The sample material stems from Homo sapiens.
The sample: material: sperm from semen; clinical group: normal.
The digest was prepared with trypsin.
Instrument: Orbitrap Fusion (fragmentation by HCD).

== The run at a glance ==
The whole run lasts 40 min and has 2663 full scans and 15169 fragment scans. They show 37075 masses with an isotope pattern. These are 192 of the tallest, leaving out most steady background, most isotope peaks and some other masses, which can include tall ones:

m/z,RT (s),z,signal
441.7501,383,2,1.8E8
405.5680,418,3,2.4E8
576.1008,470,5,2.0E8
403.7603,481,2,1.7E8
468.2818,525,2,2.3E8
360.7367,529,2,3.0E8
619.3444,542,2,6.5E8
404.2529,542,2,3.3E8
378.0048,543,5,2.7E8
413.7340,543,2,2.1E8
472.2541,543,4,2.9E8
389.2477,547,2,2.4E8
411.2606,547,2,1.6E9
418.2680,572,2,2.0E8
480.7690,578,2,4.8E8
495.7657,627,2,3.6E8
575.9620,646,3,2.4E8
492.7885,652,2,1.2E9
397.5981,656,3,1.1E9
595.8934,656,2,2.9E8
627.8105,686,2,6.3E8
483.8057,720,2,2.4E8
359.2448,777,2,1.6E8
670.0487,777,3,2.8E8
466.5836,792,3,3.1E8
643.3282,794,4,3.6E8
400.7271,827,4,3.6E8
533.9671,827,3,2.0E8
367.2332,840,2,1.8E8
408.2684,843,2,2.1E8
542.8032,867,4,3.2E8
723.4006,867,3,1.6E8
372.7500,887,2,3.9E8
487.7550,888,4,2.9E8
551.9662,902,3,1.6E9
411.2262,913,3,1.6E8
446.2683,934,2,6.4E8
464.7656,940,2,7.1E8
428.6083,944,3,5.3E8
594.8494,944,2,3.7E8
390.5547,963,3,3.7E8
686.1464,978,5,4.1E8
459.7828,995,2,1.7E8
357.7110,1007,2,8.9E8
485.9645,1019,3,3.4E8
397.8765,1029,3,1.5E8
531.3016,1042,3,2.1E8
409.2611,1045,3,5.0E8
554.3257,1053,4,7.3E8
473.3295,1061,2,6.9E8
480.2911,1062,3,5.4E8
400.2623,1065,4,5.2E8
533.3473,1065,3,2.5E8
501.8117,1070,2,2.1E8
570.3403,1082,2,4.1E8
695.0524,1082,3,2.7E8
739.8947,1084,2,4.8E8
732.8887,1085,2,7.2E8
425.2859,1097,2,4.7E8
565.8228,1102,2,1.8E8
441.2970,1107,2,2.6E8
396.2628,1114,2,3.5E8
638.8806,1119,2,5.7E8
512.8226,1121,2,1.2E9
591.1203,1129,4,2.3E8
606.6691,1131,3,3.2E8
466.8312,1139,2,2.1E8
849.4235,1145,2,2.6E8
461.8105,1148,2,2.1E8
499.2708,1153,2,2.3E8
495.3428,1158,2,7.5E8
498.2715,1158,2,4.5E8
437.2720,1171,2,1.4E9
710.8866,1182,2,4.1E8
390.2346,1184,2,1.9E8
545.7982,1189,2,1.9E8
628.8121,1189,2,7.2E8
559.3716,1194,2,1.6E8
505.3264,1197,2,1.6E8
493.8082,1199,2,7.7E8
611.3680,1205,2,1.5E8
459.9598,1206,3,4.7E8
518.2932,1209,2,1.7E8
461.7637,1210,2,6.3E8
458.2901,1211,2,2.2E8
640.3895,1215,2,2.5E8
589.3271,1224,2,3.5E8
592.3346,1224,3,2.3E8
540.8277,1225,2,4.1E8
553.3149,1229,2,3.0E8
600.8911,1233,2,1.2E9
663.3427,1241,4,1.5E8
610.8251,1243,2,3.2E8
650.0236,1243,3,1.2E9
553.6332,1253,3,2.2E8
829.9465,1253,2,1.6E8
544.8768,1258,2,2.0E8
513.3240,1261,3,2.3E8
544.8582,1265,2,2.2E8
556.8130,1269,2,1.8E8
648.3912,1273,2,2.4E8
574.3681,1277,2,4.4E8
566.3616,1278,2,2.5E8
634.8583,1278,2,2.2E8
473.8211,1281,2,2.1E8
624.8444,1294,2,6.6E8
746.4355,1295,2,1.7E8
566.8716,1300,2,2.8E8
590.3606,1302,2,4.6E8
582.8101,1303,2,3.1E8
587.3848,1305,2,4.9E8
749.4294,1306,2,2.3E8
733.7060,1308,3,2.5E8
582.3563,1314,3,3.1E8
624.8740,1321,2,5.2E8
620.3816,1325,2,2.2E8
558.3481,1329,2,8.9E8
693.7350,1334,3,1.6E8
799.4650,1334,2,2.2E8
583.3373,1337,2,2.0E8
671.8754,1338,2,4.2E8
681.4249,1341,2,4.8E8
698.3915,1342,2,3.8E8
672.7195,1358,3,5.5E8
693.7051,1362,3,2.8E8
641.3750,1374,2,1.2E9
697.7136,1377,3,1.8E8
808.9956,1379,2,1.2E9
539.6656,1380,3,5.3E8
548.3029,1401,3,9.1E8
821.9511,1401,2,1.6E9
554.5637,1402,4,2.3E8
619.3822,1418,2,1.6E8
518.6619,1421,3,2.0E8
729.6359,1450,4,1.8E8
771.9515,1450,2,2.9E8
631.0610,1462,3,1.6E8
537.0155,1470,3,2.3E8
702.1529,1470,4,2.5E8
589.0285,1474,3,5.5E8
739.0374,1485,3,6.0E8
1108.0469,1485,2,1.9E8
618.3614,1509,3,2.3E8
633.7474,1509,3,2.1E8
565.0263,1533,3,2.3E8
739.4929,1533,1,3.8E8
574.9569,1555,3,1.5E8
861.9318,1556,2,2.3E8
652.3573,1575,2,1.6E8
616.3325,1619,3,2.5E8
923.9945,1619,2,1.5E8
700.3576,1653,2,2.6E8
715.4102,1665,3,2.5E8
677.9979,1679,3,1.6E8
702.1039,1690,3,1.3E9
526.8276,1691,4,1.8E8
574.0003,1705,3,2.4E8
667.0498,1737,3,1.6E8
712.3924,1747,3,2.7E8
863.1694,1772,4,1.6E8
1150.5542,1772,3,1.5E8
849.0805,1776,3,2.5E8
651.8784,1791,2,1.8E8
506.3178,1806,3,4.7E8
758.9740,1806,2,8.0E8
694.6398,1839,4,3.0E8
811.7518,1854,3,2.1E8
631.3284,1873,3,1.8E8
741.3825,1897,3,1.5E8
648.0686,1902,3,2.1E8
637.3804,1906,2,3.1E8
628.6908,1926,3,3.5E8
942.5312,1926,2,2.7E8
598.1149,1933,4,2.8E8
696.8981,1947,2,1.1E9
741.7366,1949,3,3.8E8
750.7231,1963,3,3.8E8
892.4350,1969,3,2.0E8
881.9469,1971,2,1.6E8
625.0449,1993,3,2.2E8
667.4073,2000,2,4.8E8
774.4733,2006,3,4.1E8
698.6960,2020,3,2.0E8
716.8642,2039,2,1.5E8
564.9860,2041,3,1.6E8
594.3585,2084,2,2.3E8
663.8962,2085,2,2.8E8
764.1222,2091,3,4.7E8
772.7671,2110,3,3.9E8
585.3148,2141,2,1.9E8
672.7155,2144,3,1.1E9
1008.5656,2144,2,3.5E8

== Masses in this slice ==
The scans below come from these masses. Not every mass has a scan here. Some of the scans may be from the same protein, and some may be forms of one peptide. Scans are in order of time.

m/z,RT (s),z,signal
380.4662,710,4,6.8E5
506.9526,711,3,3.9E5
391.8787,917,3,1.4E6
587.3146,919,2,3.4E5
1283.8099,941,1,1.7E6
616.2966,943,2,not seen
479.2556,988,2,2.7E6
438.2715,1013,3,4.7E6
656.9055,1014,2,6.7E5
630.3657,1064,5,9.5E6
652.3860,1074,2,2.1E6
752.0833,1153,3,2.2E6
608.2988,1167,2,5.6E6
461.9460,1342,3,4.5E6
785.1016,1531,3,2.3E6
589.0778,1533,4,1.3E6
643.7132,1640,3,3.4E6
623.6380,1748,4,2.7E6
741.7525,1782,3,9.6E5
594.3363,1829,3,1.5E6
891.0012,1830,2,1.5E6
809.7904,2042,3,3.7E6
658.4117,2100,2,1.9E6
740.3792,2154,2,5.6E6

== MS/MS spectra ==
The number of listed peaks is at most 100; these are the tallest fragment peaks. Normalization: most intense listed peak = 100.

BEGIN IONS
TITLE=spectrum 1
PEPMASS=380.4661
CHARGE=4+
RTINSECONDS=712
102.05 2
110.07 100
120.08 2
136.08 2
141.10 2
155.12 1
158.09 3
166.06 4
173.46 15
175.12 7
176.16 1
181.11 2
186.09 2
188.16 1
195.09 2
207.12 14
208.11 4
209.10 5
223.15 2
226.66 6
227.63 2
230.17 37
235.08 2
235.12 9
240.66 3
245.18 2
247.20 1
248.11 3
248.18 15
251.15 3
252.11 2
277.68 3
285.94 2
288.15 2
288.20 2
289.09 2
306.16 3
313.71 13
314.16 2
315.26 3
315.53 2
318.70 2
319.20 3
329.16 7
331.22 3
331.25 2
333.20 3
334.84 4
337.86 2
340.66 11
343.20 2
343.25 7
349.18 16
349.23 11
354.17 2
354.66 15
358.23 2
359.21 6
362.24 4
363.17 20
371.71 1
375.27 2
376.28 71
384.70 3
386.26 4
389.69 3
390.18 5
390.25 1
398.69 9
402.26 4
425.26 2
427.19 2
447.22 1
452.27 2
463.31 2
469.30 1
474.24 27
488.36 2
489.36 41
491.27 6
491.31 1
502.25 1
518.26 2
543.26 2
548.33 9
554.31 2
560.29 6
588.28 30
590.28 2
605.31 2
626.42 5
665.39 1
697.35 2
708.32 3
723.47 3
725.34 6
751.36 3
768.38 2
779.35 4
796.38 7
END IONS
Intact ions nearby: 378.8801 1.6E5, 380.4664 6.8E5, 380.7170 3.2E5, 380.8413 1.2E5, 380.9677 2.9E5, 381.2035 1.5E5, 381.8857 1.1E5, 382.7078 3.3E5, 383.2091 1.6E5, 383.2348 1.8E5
Proposed peptide: (tmt)-EDNHAPHLK(tmt)
Certainty: high
Assignments: 102.05 imm. E | 110.07 imm. H | 181.11 internal HA-28 | 207.12 internal PH-28 | 209.10 internal HA | 223.15 internal HL-28 | 230.17 tag ion | 235.12 internal PH | 245.18 y2^2+ | 251.15 internal HL | 252.11 internal NH | 306.16 internal HAP | 313.71 y3^2+ | 331.22 a1 | 354.17 b4-18^2+ | 354.66 b4-17^2+ | 359.21 b1 | 362.24 y4^2+ | 363.17 b4^2+ | 376.28 y1 | 389.69 b5-18^2+ | 390.18 b5-17^2+ | 398.69 b5^2+ | 447.22 b6^2+ | 474.24 b2 | 489.36 y2 | 560.29 a3 | 588.28 b3 | 626.42 y3 | 697.35 a4 | 708.32 b4-17 | 723.47 y4 | 725.34 b4 | 768.38 a5 | 779.35 b5-17 | 796.38 b5

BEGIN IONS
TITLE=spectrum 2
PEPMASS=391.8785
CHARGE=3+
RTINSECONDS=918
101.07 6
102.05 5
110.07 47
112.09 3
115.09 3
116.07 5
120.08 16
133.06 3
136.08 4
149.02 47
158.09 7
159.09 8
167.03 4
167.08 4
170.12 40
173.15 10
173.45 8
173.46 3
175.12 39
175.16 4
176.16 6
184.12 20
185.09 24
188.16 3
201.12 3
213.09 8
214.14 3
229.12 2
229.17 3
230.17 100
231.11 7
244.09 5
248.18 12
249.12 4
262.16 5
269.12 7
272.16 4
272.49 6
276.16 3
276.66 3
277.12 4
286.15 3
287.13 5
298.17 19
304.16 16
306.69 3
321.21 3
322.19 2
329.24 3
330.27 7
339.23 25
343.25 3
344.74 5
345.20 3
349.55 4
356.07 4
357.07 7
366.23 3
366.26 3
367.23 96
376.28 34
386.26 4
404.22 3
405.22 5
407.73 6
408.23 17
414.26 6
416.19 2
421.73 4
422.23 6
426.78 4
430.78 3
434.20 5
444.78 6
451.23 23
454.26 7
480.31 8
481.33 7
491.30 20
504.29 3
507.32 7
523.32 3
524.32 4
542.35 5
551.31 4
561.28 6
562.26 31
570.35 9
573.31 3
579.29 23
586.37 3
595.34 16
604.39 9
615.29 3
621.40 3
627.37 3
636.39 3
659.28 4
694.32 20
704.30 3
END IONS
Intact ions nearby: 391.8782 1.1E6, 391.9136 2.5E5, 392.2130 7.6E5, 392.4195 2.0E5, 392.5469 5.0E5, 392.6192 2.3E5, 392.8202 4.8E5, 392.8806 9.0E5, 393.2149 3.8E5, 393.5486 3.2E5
Proposed peptide: (tmt)-HLDQFER
Certainty: high
Assignments: 101.07 imm. Q | 102.05 imm. E | 110.07 imm. H | 112.09 imm. R-17 | 120.08 imm. F | 158.09 y1-17 | 175.12 y1 | 184.12 b1^2+ | 201.12 internal LD-28 | 229.12 internal LD | 230.17 tag ion | 244.09 internal DQ | 249.12 internal FE-28 | 277.12 internal FE | 286.15 y2-18 | 287.13 y2-17 | 298.17 b3^2+ | 304.16 y2 | 339.23 a1 | 367.23 b1 | 434.20 y3-17 | 451.23 y3 | 480.31 b2 | 561.28 y4-18 | 562.26 y4-17 | 579.29 y4 | 595.34 b3 | 694.32 y5

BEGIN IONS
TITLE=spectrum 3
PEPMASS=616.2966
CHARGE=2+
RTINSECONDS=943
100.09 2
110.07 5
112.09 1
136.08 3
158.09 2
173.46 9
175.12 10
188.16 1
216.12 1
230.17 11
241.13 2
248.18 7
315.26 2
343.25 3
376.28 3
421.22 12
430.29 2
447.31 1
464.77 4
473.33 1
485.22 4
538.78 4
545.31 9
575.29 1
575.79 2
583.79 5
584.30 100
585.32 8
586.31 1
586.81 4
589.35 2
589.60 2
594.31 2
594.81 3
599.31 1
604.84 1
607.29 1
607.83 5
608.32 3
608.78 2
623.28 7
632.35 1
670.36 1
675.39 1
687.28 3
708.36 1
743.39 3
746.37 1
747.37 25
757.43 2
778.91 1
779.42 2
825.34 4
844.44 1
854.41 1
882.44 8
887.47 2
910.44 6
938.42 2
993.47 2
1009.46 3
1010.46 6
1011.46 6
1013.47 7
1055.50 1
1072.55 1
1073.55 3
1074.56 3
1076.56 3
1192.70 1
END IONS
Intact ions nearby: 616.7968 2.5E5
Proposed peptide: (tmt)-LSDSDYM(ox)R
Certainty: high
Assignments: 112.09 imm. R-17 | 136.08 imm. Y | 158.09 y1-17 | 175.12 y1 | 230.17 tag ion | 315.26 a1 | 343.25 b1 | 421.22 y3-64 | 430.29 b2 | 485.22 y3 | 545.31 b3 | 584.30 parent-64^2+ | 607.29 parent-18^2+ | 623.28 y5-64 | 632.35 b4 | 687.28 y5 | 747.37 b5 | 825.34 y7-64 | 882.44 a6 | 910.44 b6 | 993.47 b7-64

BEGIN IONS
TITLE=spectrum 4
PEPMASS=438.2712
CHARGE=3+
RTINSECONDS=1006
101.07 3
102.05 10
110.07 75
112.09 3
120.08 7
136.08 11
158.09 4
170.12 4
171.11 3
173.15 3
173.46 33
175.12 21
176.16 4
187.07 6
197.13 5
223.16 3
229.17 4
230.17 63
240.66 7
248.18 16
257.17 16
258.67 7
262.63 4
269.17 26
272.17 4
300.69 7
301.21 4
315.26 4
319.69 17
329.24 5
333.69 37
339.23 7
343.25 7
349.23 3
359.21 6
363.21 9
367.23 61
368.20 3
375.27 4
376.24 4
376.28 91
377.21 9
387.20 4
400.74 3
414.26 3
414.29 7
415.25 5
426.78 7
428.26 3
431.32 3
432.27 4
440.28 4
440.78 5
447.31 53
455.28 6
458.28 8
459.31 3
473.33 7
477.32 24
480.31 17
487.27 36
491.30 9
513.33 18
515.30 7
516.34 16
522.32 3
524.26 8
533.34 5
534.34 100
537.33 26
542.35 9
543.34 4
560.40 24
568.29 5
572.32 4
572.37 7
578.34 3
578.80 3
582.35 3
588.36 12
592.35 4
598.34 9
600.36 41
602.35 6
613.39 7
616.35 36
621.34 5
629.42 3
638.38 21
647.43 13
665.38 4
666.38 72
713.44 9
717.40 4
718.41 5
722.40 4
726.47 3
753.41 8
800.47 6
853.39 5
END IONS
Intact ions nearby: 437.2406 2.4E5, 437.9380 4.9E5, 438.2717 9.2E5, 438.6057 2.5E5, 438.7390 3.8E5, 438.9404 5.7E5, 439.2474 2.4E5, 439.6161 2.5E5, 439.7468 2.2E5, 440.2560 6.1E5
Proposed peptide: (tmt)-EQLLSHK(tmt)
Certainty: high
Assignments: 101.07 imm. Q | 102.05 imm. E | 110.07 imm. H | 230.17 tag ion | 257.17 y2^2+ | 300.69 y3^2+ | 359.21 b1 | 376.28 y1 | 432.27 parent-18^3+ | 487.27 b2 | 513.33 y2 | 572.37 a3 | 582.35 y3-18 | 600.36 b3 | 713.44 b4 | 800.47 b5

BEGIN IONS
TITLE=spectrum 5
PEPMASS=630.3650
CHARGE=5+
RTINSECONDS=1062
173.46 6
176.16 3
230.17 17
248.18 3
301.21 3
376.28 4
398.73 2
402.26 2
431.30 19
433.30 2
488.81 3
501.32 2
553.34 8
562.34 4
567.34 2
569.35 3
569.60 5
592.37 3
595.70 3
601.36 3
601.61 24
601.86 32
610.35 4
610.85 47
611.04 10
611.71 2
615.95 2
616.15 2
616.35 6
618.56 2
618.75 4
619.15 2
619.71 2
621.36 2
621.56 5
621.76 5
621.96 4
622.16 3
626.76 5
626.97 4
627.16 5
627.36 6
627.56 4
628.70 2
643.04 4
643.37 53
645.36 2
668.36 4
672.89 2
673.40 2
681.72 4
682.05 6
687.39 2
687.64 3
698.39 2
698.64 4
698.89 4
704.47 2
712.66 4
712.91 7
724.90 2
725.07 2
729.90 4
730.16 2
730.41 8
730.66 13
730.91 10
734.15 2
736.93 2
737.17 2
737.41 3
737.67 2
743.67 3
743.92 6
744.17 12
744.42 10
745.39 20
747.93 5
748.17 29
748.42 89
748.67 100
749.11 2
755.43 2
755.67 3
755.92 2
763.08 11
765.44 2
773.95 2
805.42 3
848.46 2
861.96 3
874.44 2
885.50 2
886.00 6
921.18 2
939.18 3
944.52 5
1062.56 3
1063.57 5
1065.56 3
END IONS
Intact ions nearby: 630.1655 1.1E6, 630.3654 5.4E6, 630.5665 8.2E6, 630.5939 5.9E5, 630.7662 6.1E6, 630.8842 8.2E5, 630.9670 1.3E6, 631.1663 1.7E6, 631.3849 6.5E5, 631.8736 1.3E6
Proposed peptide: unidentified

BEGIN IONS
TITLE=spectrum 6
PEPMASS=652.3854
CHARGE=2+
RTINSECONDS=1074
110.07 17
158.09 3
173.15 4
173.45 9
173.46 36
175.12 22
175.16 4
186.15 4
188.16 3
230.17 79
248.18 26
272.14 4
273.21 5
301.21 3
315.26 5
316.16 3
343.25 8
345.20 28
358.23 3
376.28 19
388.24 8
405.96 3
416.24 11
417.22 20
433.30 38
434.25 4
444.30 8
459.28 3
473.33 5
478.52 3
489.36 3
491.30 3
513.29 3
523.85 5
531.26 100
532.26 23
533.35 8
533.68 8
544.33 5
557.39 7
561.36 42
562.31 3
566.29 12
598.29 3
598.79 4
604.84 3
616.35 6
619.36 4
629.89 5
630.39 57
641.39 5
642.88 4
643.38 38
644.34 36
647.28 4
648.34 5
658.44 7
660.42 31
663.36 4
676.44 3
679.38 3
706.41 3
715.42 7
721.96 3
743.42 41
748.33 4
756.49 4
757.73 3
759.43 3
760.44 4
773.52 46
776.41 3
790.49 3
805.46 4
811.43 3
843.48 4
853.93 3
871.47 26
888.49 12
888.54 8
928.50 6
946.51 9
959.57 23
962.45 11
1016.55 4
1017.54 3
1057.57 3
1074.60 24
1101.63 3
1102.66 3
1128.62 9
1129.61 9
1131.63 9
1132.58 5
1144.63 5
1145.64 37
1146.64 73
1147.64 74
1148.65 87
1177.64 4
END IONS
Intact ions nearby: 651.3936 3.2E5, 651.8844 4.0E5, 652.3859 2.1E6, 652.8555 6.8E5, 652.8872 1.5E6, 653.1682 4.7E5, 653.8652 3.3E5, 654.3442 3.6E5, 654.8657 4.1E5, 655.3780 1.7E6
Proposed peptide: (tmt)-DADIVQGK(tmt)
Certainty: high
Assignments: 230.17 tag ion | 345.20 b1 | 376.28 y1 | 388.24 a2 | 416.24 b2 | 433.30 y2 | 531.26 b3 | 544.33 y3-17 | 561.36 y3 | 616.35 a4 | 643.38 parent-18^2+ | 644.34 b4 | 660.42 y4 | 715.42 a5 | 743.42 b5 | 756.49 y5-17 | 843.48 a6 | 871.47 b6 | 888.54 y6 | 928.50 b7 | 959.57 y7

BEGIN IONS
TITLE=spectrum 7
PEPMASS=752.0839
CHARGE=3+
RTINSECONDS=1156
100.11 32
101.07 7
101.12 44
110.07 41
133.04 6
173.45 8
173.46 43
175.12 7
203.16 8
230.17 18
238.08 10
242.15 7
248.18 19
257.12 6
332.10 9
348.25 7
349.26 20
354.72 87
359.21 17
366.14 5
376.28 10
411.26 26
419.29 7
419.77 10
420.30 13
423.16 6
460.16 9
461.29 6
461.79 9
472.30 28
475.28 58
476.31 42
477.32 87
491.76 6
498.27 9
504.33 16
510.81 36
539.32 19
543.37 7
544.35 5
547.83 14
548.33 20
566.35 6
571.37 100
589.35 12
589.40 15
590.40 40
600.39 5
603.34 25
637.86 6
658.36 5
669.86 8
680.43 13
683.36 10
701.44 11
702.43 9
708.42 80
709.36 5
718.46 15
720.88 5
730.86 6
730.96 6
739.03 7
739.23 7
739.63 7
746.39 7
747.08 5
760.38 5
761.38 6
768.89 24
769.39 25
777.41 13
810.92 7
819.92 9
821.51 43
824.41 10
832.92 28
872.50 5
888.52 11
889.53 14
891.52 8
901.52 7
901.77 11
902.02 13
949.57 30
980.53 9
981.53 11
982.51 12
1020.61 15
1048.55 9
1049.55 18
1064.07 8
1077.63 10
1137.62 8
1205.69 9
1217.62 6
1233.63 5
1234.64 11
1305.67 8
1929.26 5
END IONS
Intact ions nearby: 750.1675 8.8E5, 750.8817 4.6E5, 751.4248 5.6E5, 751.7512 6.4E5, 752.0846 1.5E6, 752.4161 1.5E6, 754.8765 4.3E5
Proposed peptide: (tmt)-EIVHIQAGQCGNQIGTK(tmt)
Certainty: fairly high
Other candidates: (tmt)-EIVHIQAGQCGNQGITK(tmt) - very low
Two adjacent residues could be the other way round.
Assignments under the best match: 101.07 imm. Q | 110.07 imm. H | 230.17 tag ion | 242.15 internal IQ | 257.12 internal QAG | 354.72 b4^2+ | 359.21 b1 | 376.28 y1 | 411.26 b5^2+ | 472.30 b2 | 475.28 b6^2+ | 477.32 y2 | 510.81 b7^2+ | 539.32 b8^2+ | 543.37 a3 | 571.37 b3 | 603.34 b9^2+ | 680.43 a4 | 683.36 b11^2+ | 708.42 b4 | 821.51 b5 | 872.50 y6-17 | 889.53 y6 | 949.57 b6 | 1020.61 b7 | 1049.55 y8 | 1077.63 b8 | 1205.69 b9 | 1217.62 y10-17 | 1234.64 y10 | 1305.67 y11

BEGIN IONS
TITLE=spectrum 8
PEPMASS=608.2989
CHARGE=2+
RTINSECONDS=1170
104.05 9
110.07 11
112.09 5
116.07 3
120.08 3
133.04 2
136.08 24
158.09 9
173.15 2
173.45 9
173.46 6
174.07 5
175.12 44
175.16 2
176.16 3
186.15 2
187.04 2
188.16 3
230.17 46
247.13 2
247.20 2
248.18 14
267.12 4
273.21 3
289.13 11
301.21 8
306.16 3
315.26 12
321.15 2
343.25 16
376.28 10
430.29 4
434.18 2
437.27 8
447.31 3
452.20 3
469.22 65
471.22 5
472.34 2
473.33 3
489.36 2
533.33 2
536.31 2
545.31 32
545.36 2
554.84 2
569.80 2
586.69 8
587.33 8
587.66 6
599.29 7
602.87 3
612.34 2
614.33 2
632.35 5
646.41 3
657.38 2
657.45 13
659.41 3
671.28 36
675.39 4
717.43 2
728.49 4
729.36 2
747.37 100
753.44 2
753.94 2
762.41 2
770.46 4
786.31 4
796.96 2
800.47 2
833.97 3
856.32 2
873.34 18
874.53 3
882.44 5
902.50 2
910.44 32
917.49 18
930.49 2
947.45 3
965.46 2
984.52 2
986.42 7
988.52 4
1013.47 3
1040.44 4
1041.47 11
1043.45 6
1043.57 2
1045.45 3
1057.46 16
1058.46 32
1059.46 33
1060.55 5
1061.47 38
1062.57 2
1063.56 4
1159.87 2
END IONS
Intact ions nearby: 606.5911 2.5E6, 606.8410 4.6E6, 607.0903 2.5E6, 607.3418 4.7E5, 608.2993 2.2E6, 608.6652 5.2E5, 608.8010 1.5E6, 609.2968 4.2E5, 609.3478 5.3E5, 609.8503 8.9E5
Against scan 3, this peptide measures about 16.00 Da lighter. Recurring here: scan 3's b1, b2, b3, b4, b5, b6 and y1. Moved by the same mass: scan 3's y3 to 469.22, y5 to 671.28.
Proposed peptide: (tmt)-LSDSDYMR
Certainty: high
Assignments: 104.05 imm. M | 112.09 imm. R-17 | 136.08 imm. Y | 158.09 y1-17 | 175.12 y1 | 230.17 tag ion | 289.13 y2-17 | 306.16 y2 | 315.26 a1 | 343.25 b1 | 430.29 b2 | 452.20 y3-17 | 469.22 y3 | 545.31 b3 | 599.29 parent-18^2+ | 614.33 b4-18 | 632.35 b4 | 671.28 y5 | 729.36 b5-18 | 747.37 b5 | 786.31 y6 | 873.34 y7 | 882.44 a6 | 910.44 b6 | 1041.47 b7

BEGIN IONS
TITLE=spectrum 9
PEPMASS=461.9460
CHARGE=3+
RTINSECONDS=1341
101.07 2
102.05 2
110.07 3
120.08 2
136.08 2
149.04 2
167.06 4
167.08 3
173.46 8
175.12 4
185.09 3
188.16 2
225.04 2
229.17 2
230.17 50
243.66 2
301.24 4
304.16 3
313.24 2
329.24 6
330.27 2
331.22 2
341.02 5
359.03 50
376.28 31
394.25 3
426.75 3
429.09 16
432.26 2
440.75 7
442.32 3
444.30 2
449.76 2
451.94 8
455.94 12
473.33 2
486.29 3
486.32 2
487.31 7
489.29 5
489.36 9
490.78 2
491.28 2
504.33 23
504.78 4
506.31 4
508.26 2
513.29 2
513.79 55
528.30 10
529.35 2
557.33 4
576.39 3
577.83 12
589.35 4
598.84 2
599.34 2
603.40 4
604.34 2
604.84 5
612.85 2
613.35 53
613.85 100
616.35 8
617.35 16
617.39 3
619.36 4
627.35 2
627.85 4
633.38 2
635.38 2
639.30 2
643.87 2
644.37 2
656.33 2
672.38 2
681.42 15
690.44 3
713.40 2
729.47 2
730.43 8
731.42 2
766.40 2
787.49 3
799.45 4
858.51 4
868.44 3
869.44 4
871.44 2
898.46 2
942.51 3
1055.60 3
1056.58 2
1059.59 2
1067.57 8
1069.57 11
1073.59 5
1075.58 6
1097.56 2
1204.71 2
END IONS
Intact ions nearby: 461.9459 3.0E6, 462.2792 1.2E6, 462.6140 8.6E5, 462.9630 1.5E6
Proposed peptide: (tmt)-VISSIEQK(tmt) and a sodium ion in place of a proton (+21.982 Da), position not fixed by the fragments
Certainty: very low
Other candidates: (tmt)-VLSSIEQK(tmt) and a sodium ion in place of a proton (+21.982 Da), position not fixed by the fragments - very low
Leucine and isoleucine cannot be told apart here.
Assignments under the best match: 101.07 imm. Q | 230.17 tag ion | 301.24 a1 | 329.24 b1 | 376.28 y1 | 442.32 b2 | 455.94 parent-18^3+ | 486.32 y2-18 | 487.31 y2-17 | 504.33 y2 | 528.30 y7^2+ | 529.35 b3 | 729.47 b5 | 942.51 y6 | 1055.60 y7

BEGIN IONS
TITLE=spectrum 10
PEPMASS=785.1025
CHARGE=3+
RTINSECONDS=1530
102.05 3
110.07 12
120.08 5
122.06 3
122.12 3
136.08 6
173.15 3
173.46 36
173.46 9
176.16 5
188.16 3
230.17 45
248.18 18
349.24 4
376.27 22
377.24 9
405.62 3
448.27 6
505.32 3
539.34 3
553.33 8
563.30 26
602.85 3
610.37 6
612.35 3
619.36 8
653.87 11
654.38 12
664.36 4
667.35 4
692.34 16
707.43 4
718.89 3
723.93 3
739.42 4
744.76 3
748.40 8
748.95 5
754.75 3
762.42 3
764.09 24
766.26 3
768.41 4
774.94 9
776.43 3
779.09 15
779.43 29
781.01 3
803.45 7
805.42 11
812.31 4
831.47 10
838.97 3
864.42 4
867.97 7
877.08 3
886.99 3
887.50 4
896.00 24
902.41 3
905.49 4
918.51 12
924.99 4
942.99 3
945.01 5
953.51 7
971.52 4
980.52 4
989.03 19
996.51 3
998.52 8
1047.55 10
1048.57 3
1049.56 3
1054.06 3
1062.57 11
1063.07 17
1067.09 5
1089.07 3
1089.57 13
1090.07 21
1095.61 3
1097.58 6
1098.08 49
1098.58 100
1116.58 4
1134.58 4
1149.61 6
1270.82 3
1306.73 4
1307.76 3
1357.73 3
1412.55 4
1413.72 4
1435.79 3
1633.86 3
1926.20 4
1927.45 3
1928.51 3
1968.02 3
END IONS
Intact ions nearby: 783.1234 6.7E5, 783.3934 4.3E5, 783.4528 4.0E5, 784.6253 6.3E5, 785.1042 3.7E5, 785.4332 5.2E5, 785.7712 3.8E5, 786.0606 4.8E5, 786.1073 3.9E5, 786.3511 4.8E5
Proposed peptide: (tmt)-FADEILESNK(tmt)ENEK(tmt)
Certainty: high
Assignments: 102.05 imm. E | 120.08 imm. F | 230.17 tag ion | 349.24 a1 | 376.27 y1 | 377.24 b1 | 448.27 b2 | 505.32 y2 | 553.33 y5^2+ | 563.30 b3 | 619.36 y3 | 653.87 y7^2+ | 654.38 y7^2+ isotope | 692.34 b4 | 748.40 y4 | 774.94 y9^2+ | 779.09 parent-18^3+ | 779.43 parent-17^3+ | 803.45 b10^2+ | 805.42 b5 | 831.47 y10^2+ | 867.97 b11^2+ | 886.99 y11-18^2+ | 887.50 y11-18^2+ isotope | 896.00 y11^2+ | 918.51 b6 | 924.99 b12^2+ | 945.01 y12-17^2+ | 953.51 y12^2+ | 980.52 b13-18^2+ | 989.03 y13^2+ | 1047.55 b7 | 1116.58 b8-18 | 1134.58 b8 | 1306.73 y7 | 1435.79 y8

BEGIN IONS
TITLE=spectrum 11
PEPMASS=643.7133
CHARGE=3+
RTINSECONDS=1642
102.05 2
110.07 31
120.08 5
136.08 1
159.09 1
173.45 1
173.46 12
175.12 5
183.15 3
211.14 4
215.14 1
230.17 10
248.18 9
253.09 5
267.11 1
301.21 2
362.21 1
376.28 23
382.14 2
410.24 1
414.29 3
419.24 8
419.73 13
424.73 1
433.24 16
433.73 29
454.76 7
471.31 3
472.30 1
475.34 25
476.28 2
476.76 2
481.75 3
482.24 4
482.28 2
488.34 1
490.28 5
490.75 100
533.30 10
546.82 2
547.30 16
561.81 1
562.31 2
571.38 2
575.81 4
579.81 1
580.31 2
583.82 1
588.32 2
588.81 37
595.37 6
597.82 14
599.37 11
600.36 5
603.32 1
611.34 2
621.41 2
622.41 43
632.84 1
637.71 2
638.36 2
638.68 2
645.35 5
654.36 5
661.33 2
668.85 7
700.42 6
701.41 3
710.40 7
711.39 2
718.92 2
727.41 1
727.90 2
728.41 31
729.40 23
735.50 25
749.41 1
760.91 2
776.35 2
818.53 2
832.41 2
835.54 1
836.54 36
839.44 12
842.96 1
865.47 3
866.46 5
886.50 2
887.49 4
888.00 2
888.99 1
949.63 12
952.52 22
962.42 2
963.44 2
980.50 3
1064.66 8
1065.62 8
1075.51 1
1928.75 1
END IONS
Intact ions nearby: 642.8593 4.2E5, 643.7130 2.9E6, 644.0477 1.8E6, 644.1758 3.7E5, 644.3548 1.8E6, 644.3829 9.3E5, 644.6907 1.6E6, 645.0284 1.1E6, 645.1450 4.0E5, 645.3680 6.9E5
Proposed peptide: (tmt)-ALGQEHDITLFVK(tmt)
Certainty: high
Assignments: 102.05 imm. E | 110.07 imm. H | 120.08 imm. F | 215.14 internal IT | 230.17 tag ion | 253.09 internal HD | 267.11 internal EH | 301.21 b1 | 362.21 internal TLF | 376.28 y1 | 382.14 internal EHD | 414.29 b2 | 424.73 b6-17^2+ | 433.24 b6^2+ | 471.31 b3 | 475.34 y2 | 481.75 b7-18^2+ | 482.24 b7-17^2+ | 490.75 b7^2+ | 547.30 b8^2+ | 571.38 a4 | 588.81 b9-18^2+ | 597.82 b9^2+ | 599.37 b4 | 622.41 y3 | 637.71 parent-18^3+ | 645.35 b10-18^2+ | 654.36 b10^2+ | 700.42 a5 | 710.40 b5-18 | 711.39 b5-17 | 727.90 b11^2+ | 728.41 b5 | 735.50 y4 | 749.41 y11-18^2+ | 818.53 y5-18 | 836.54 y5 | 865.47 b6 | 949.63 y6 | 980.50 b7 | 1064.66 y7
Probable second peptide in the scan: (tmt)-LEQEHLLEDIAHVR (3+), giving 175.12 y1 | 472.30 b2 | 482.28 y4 | 595.37 y5 | 600.36 b3 | 729.40 b4 | 839.44 y7 | 866.46 b5 | 952.52 y8

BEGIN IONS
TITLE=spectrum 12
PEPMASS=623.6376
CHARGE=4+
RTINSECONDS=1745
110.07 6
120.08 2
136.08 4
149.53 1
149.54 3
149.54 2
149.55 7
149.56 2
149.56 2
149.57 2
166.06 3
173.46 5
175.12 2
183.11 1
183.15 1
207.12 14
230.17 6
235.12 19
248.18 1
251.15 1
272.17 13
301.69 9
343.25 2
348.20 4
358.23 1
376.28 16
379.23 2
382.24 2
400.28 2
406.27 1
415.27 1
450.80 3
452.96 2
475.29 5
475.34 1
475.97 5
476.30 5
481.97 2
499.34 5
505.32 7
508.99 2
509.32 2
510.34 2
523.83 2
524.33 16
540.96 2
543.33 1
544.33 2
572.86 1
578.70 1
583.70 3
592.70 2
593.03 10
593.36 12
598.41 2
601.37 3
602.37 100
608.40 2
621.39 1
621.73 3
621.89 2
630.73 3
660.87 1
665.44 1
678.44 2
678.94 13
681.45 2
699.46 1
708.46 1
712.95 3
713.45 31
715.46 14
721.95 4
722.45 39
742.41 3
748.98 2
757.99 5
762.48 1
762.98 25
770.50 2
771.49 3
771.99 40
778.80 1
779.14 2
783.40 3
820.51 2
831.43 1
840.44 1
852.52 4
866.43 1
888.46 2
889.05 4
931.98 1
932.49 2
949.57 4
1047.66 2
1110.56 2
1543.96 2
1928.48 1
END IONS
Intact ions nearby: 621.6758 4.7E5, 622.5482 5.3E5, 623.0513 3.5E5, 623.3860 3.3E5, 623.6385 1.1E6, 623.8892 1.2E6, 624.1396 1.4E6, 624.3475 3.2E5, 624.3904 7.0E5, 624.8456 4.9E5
Proposed peptide: (tmt)-LAEK(tmt)FPVISVPHLPEK(tmt)
Certainty: high
Assignments: 110.07 imm. H | 120.08 imm. F | 207.12 internal PH-28 | 230.17 tag ion | 235.12 internal PH | 251.15 internal HL | 301.69 y3^2+ | 343.25 b1 | 348.20 internal PHL | 358.23 y4^2+ | 376.28 y1 | 450.80 b4^2+ | 475.29 y6^2+ | 505.32 y2 | 524.33 b5^2+ | 543.33 b3 | 572.86 b6^2+ | 593.03 b12^3+ | 593.36 internal PVISVP | 602.37 y3 | 630.73 b13^3+ | 678.94 b8^2+ | 713.45 b9-18^2+ | 715.46 y4 | 722.45 b9^2+ | 762.98 b10-18^2+ | 771.99 b10^2+ | 820.51 b11^2+ | 852.52 y5 | 889.05 b12^2+ | 949.57 y6 | 1047.66 b5

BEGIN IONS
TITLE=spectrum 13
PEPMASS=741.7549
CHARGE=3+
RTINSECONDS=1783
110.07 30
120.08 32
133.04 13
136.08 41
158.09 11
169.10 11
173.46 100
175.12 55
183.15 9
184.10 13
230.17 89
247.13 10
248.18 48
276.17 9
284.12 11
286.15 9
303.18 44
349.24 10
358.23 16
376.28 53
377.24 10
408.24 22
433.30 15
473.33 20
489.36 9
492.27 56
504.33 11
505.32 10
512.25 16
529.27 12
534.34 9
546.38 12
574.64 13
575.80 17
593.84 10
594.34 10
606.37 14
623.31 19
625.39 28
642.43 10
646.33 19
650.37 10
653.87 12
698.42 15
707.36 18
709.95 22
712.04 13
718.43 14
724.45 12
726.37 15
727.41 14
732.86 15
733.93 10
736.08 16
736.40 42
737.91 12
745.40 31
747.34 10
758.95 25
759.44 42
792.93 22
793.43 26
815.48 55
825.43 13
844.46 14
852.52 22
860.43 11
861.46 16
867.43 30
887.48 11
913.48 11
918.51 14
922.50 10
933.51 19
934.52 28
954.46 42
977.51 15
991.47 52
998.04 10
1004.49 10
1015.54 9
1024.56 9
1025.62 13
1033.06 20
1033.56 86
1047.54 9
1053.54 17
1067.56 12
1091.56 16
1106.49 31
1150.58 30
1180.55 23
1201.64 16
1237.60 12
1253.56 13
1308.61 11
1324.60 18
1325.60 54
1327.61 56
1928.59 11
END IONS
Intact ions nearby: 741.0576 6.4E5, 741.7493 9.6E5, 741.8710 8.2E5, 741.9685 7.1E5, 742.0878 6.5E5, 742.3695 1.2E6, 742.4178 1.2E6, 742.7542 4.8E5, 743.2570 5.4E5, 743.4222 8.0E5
Proposed peptide: (tmt)-QYADK(tmt)LEFMHILTR
Certainty: high
Assignments: 110.07 imm. H | 120.08 imm. F | 136.08 imm. Y | 158.09 y1-17 | 175.12 y1 | 230.17 tag ion | 276.17 y2 | 358.23 b1 | 653.87 b7^2+ | 707.36 b4 | 727.41 b8^2+ | 736.08 parent-17^3+ | 758.95 y10^2+ | 759.44 y10^2+ isotope | 792.93 b9^2+ | 793.43 b9^2+ isotope | 861.46 b10^2+ | 933.51 y13^2+

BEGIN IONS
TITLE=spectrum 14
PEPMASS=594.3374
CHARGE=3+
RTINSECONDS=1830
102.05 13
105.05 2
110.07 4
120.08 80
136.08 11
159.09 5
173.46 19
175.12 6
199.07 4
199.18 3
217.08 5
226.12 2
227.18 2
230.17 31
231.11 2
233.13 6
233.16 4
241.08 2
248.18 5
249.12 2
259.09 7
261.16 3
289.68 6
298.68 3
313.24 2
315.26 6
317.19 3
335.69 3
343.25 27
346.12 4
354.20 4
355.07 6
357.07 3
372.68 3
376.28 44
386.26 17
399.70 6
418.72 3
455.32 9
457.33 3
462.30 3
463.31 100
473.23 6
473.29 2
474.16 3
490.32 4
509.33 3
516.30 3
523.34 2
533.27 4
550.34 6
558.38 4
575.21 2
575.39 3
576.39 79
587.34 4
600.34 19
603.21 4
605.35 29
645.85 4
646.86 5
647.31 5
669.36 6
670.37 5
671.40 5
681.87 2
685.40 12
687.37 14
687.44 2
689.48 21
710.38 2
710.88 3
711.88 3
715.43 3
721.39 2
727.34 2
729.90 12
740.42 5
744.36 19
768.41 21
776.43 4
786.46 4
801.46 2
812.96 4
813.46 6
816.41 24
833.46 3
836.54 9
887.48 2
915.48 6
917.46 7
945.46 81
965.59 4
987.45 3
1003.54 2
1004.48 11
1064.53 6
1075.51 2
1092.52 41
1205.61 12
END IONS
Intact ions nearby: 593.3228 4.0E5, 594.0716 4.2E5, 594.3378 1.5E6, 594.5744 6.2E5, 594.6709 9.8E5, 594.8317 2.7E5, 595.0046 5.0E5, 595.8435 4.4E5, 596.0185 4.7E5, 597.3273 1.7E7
Proposed peptide: (tmt)-IPC(cam)SEEFLLSK(tmt)
Certainty: high
Assignments: 102.05 imm. E | 120.08 imm. F | 199.07 internal SE-18 | 199.18 internal LL-28 | 217.08 internal SE | 227.18 internal LL | 230.17 tag ion | 233.16 internal FL-28 | 241.08 internal EE-18 | 259.09 internal EE | 261.16 internal FL | 315.26 a1 | 343.25 b1 | 346.12 internal SEE | 376.28 y1 | 463.31 y2 | 474.16 internal PC(cam)SE | 558.38 y3-18 | 576.39 y3 | 600.34 b3 | 603.21 internal PC(cam)SEE | 669.36 b4-18 | 687.37 b4 | 689.48 y4 | 816.41 b5 | 836.54 y5 | 917.46 a6 | 945.46 b6 | 965.59 y6 | 1064.53 a7 | 1092.52 b7 | 1205.61 b8

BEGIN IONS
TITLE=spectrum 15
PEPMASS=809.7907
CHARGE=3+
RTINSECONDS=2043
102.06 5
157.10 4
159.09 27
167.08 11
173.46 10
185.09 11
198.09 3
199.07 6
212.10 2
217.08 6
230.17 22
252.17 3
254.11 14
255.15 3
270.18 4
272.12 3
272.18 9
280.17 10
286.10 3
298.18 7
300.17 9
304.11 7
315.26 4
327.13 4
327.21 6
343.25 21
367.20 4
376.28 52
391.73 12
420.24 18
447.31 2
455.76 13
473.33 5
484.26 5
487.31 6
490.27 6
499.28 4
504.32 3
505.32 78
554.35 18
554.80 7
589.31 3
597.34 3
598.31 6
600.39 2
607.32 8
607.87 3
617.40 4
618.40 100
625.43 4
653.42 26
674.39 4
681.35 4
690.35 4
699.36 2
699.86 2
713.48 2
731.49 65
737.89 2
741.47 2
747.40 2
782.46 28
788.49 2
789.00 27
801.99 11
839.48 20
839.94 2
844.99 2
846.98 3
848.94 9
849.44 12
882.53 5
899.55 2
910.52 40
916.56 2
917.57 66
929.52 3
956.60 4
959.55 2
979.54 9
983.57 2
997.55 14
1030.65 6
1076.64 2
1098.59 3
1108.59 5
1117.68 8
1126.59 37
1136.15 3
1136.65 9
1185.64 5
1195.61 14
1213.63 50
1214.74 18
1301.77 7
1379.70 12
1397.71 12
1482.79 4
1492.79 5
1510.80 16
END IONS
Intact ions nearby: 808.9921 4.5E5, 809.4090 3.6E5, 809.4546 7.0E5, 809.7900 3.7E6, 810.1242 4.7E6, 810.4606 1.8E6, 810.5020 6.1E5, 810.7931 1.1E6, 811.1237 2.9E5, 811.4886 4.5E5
Proposed peptide: (tmt)-LPNVEGASESPSIWLLEK(tmt)
Certainty: high
Assignments: 102.06 imm. E | 157.10 internal SP-28 | 159.09 imm. W | 167.08 internal SP-18 | 185.09 internal SP | 199.07 internal SE-18 | 212.10 internal PN | 217.08 internal SE | 230.17 tag ion | 254.11 internal SPS-18 | 272.12 internal SPS | 272.18 internal IW-28 | 280.17 internal PSI-18 | 286.10 internal SES-18 | 298.18 internal PSI | 300.17 internal IW | 304.11 internal SES | 315.26 a1 | 343.25 b1 | 376.28 y1 | 484.26 internal PSIW | 487.31 y2-18 | 505.32 y2 | 554.35 b3 | 597.34 internal PSIWL | 600.39 y3-18 | 607.87 y8^2+ | 618.40 y3 | 625.43 a4 | 653.42 b4 | 713.48 y4-18 | 731.49 y4 | 782.46 b5 | 839.48 b6 | 899.55 y5-18 | 910.52 b7 | 917.57 y5 | 979.54 b8-18 | 997.55 b8 | 1030.65 y6 | 1098.59 a9 | 1108.59 b9-18 | 1117.68 y7 | 1126.59 b9 | 1185.64 a10 | 1195.61 b10-18 | 1213.63 b10 | 1214.74 y8 | 1301.77 y9 | 1379.70 b12-18 | 1397.71 b12 | 1482.79 a13 | 1492.79 b13-18 | 1510.80 b13

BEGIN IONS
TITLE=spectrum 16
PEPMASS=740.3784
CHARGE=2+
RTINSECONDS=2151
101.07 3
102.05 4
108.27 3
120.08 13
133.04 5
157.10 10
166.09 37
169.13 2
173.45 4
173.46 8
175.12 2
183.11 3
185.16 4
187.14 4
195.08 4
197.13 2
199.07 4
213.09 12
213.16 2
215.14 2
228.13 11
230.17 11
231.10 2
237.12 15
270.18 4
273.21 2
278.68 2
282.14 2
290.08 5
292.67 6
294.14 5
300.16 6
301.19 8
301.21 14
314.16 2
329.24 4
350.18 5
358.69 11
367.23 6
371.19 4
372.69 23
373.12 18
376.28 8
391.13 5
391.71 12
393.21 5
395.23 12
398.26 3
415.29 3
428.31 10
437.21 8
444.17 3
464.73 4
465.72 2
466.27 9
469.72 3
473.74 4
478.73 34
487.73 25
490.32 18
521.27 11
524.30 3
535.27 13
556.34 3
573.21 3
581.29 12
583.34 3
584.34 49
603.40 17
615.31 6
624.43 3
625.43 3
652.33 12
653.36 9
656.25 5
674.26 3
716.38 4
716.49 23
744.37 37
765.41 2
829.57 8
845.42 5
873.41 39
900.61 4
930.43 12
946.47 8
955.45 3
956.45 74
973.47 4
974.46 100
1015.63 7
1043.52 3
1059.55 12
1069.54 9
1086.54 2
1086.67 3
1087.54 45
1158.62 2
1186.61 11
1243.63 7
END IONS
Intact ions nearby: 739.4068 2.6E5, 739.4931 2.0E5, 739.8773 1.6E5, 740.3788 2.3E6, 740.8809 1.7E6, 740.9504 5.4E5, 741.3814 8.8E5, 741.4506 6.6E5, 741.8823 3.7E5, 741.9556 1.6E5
Proposed peptide: (tmt)-APWC(cam)ETIVGAF
Certainty: high
Assignments: 102.05 imm. E | 120.08 imm. F | 133.04 imm. C(cam) | 157.10 internal VG | 166.09 y1 | 185.16 internal IV-28 | 187.14 internal TI-28 | 197.13 internal TI-18 | 213.09 internal ET-18 | 213.16 internal IV | 215.14 internal TI | 228.13 internal VGA | 230.17 tag ion | 231.10 internal ET | 237.12 y2 | 270.18 internal IVG | 273.21 a1 | 290.08 internal C(cam)E | 294.14 y3 | 301.21 b1 | 373.12 internal C(cam)ET-18 | 391.13 internal C(cam)ET | 393.21 y4 | 398.26 b2 | 444.17 internal PWC(cam) | 556.34 a3 | 573.21 internal PWC(cam)E | 584.34 b3 | 674.26 internal PWC(cam)ET | 744.37 b4 | 845.42 a5 | 873.41 b5 | 946.47 a6 | 956.45 b6-18 | 974.46 b6 | 1059.55 a7 | 1069.54 b7-18 | 1087.54 b7 | 1158.62 a8 | 1186.61 b8 | 1243.63 b9

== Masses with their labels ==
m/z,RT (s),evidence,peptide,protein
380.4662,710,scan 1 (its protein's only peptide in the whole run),(tmt)-EDNHAPHLK(tmt),SBF2 (rests on one peptide)
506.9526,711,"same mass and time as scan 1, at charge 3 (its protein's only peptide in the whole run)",(tmt)-EDNHAPHLK(tmt),SBF2 (rests on one peptide)
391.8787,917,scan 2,(tmt)-HLDQFER,PRKACA
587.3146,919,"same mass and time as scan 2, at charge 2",(tmt)-HLDQFER,PRKACA
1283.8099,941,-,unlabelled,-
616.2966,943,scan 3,(tmt)-LSDSDYM(ox)R,DNAH12
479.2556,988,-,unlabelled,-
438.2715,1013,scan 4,(tmt)-EQLLSHK(tmt),LTN1
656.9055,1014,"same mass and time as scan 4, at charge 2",(tmt)-EQLLSHK(tmt),LTN1
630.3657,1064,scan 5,unlabelled,-
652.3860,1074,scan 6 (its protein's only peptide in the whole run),(tmt)-DADIVQGK(tmt),ERICH3 (rests on one peptide)
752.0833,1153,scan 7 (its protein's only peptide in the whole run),(tmt)-EIVHIQAGQCGNQIGTK(tmt),TUBB6 (rests on one peptide)
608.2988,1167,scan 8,(tmt)-LSDSDYMR,DNAH12
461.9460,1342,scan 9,(tmt)-VISSIEQK(tmt) + a sodium ion in place of a proton (+21.982 Da) (site open) (only a guess),"YWHAB (or a close relative), if the peptide is right"
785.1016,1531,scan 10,(tmt)-FADEILESNK(tmt)ENEK(tmt),LTN1
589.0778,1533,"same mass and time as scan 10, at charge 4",(tmt)-FADEILESNK(tmt)ENEK(tmt),LTN1
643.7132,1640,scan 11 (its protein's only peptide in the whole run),(tmt)-ALGQEHDITLFVK(tmt),CLIC6 (rests on one peptide)
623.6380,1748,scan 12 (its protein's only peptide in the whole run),(tmt)-LAEK(tmt)FPVISVPHLPEK(tmt),SNX18 (rests on one peptide)
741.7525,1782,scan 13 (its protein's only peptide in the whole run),(tmt)-QYADK(tmt)LEFMHILTR,CASP3 (rests on one peptide)
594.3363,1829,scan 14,(tmt)-IPC(cam)SEEFLLSK(tmt),DNAH12
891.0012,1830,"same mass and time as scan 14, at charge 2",(tmt)-IPC(cam)SEEFLLSK(tmt),DNAH12
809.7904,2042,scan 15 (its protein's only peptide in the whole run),(tmt)-LPNVEGASESPSIWLLEK(tmt),CCDC42 (rests on one peptide)
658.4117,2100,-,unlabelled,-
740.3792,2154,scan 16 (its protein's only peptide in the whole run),(tmt)-APWC(cam)ETIVGAF,SULT2B1 (rests on one peptide)

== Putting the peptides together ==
- Scans 3, 8 and 14: 2 peptides of Isoform 3 of Dynein axonemal heavy chain 12 (DNAH12, Q6ZR08-3). These scans cover residues 8-18 and 81-88 of its 1093 residues.
- Scans 4 and 10: 2 peptides of E3 ubiquitin-protein ligase listerin (LTN1, O94822). These scans cover residues 541-554 and 1356-1362 of its 1766 residues.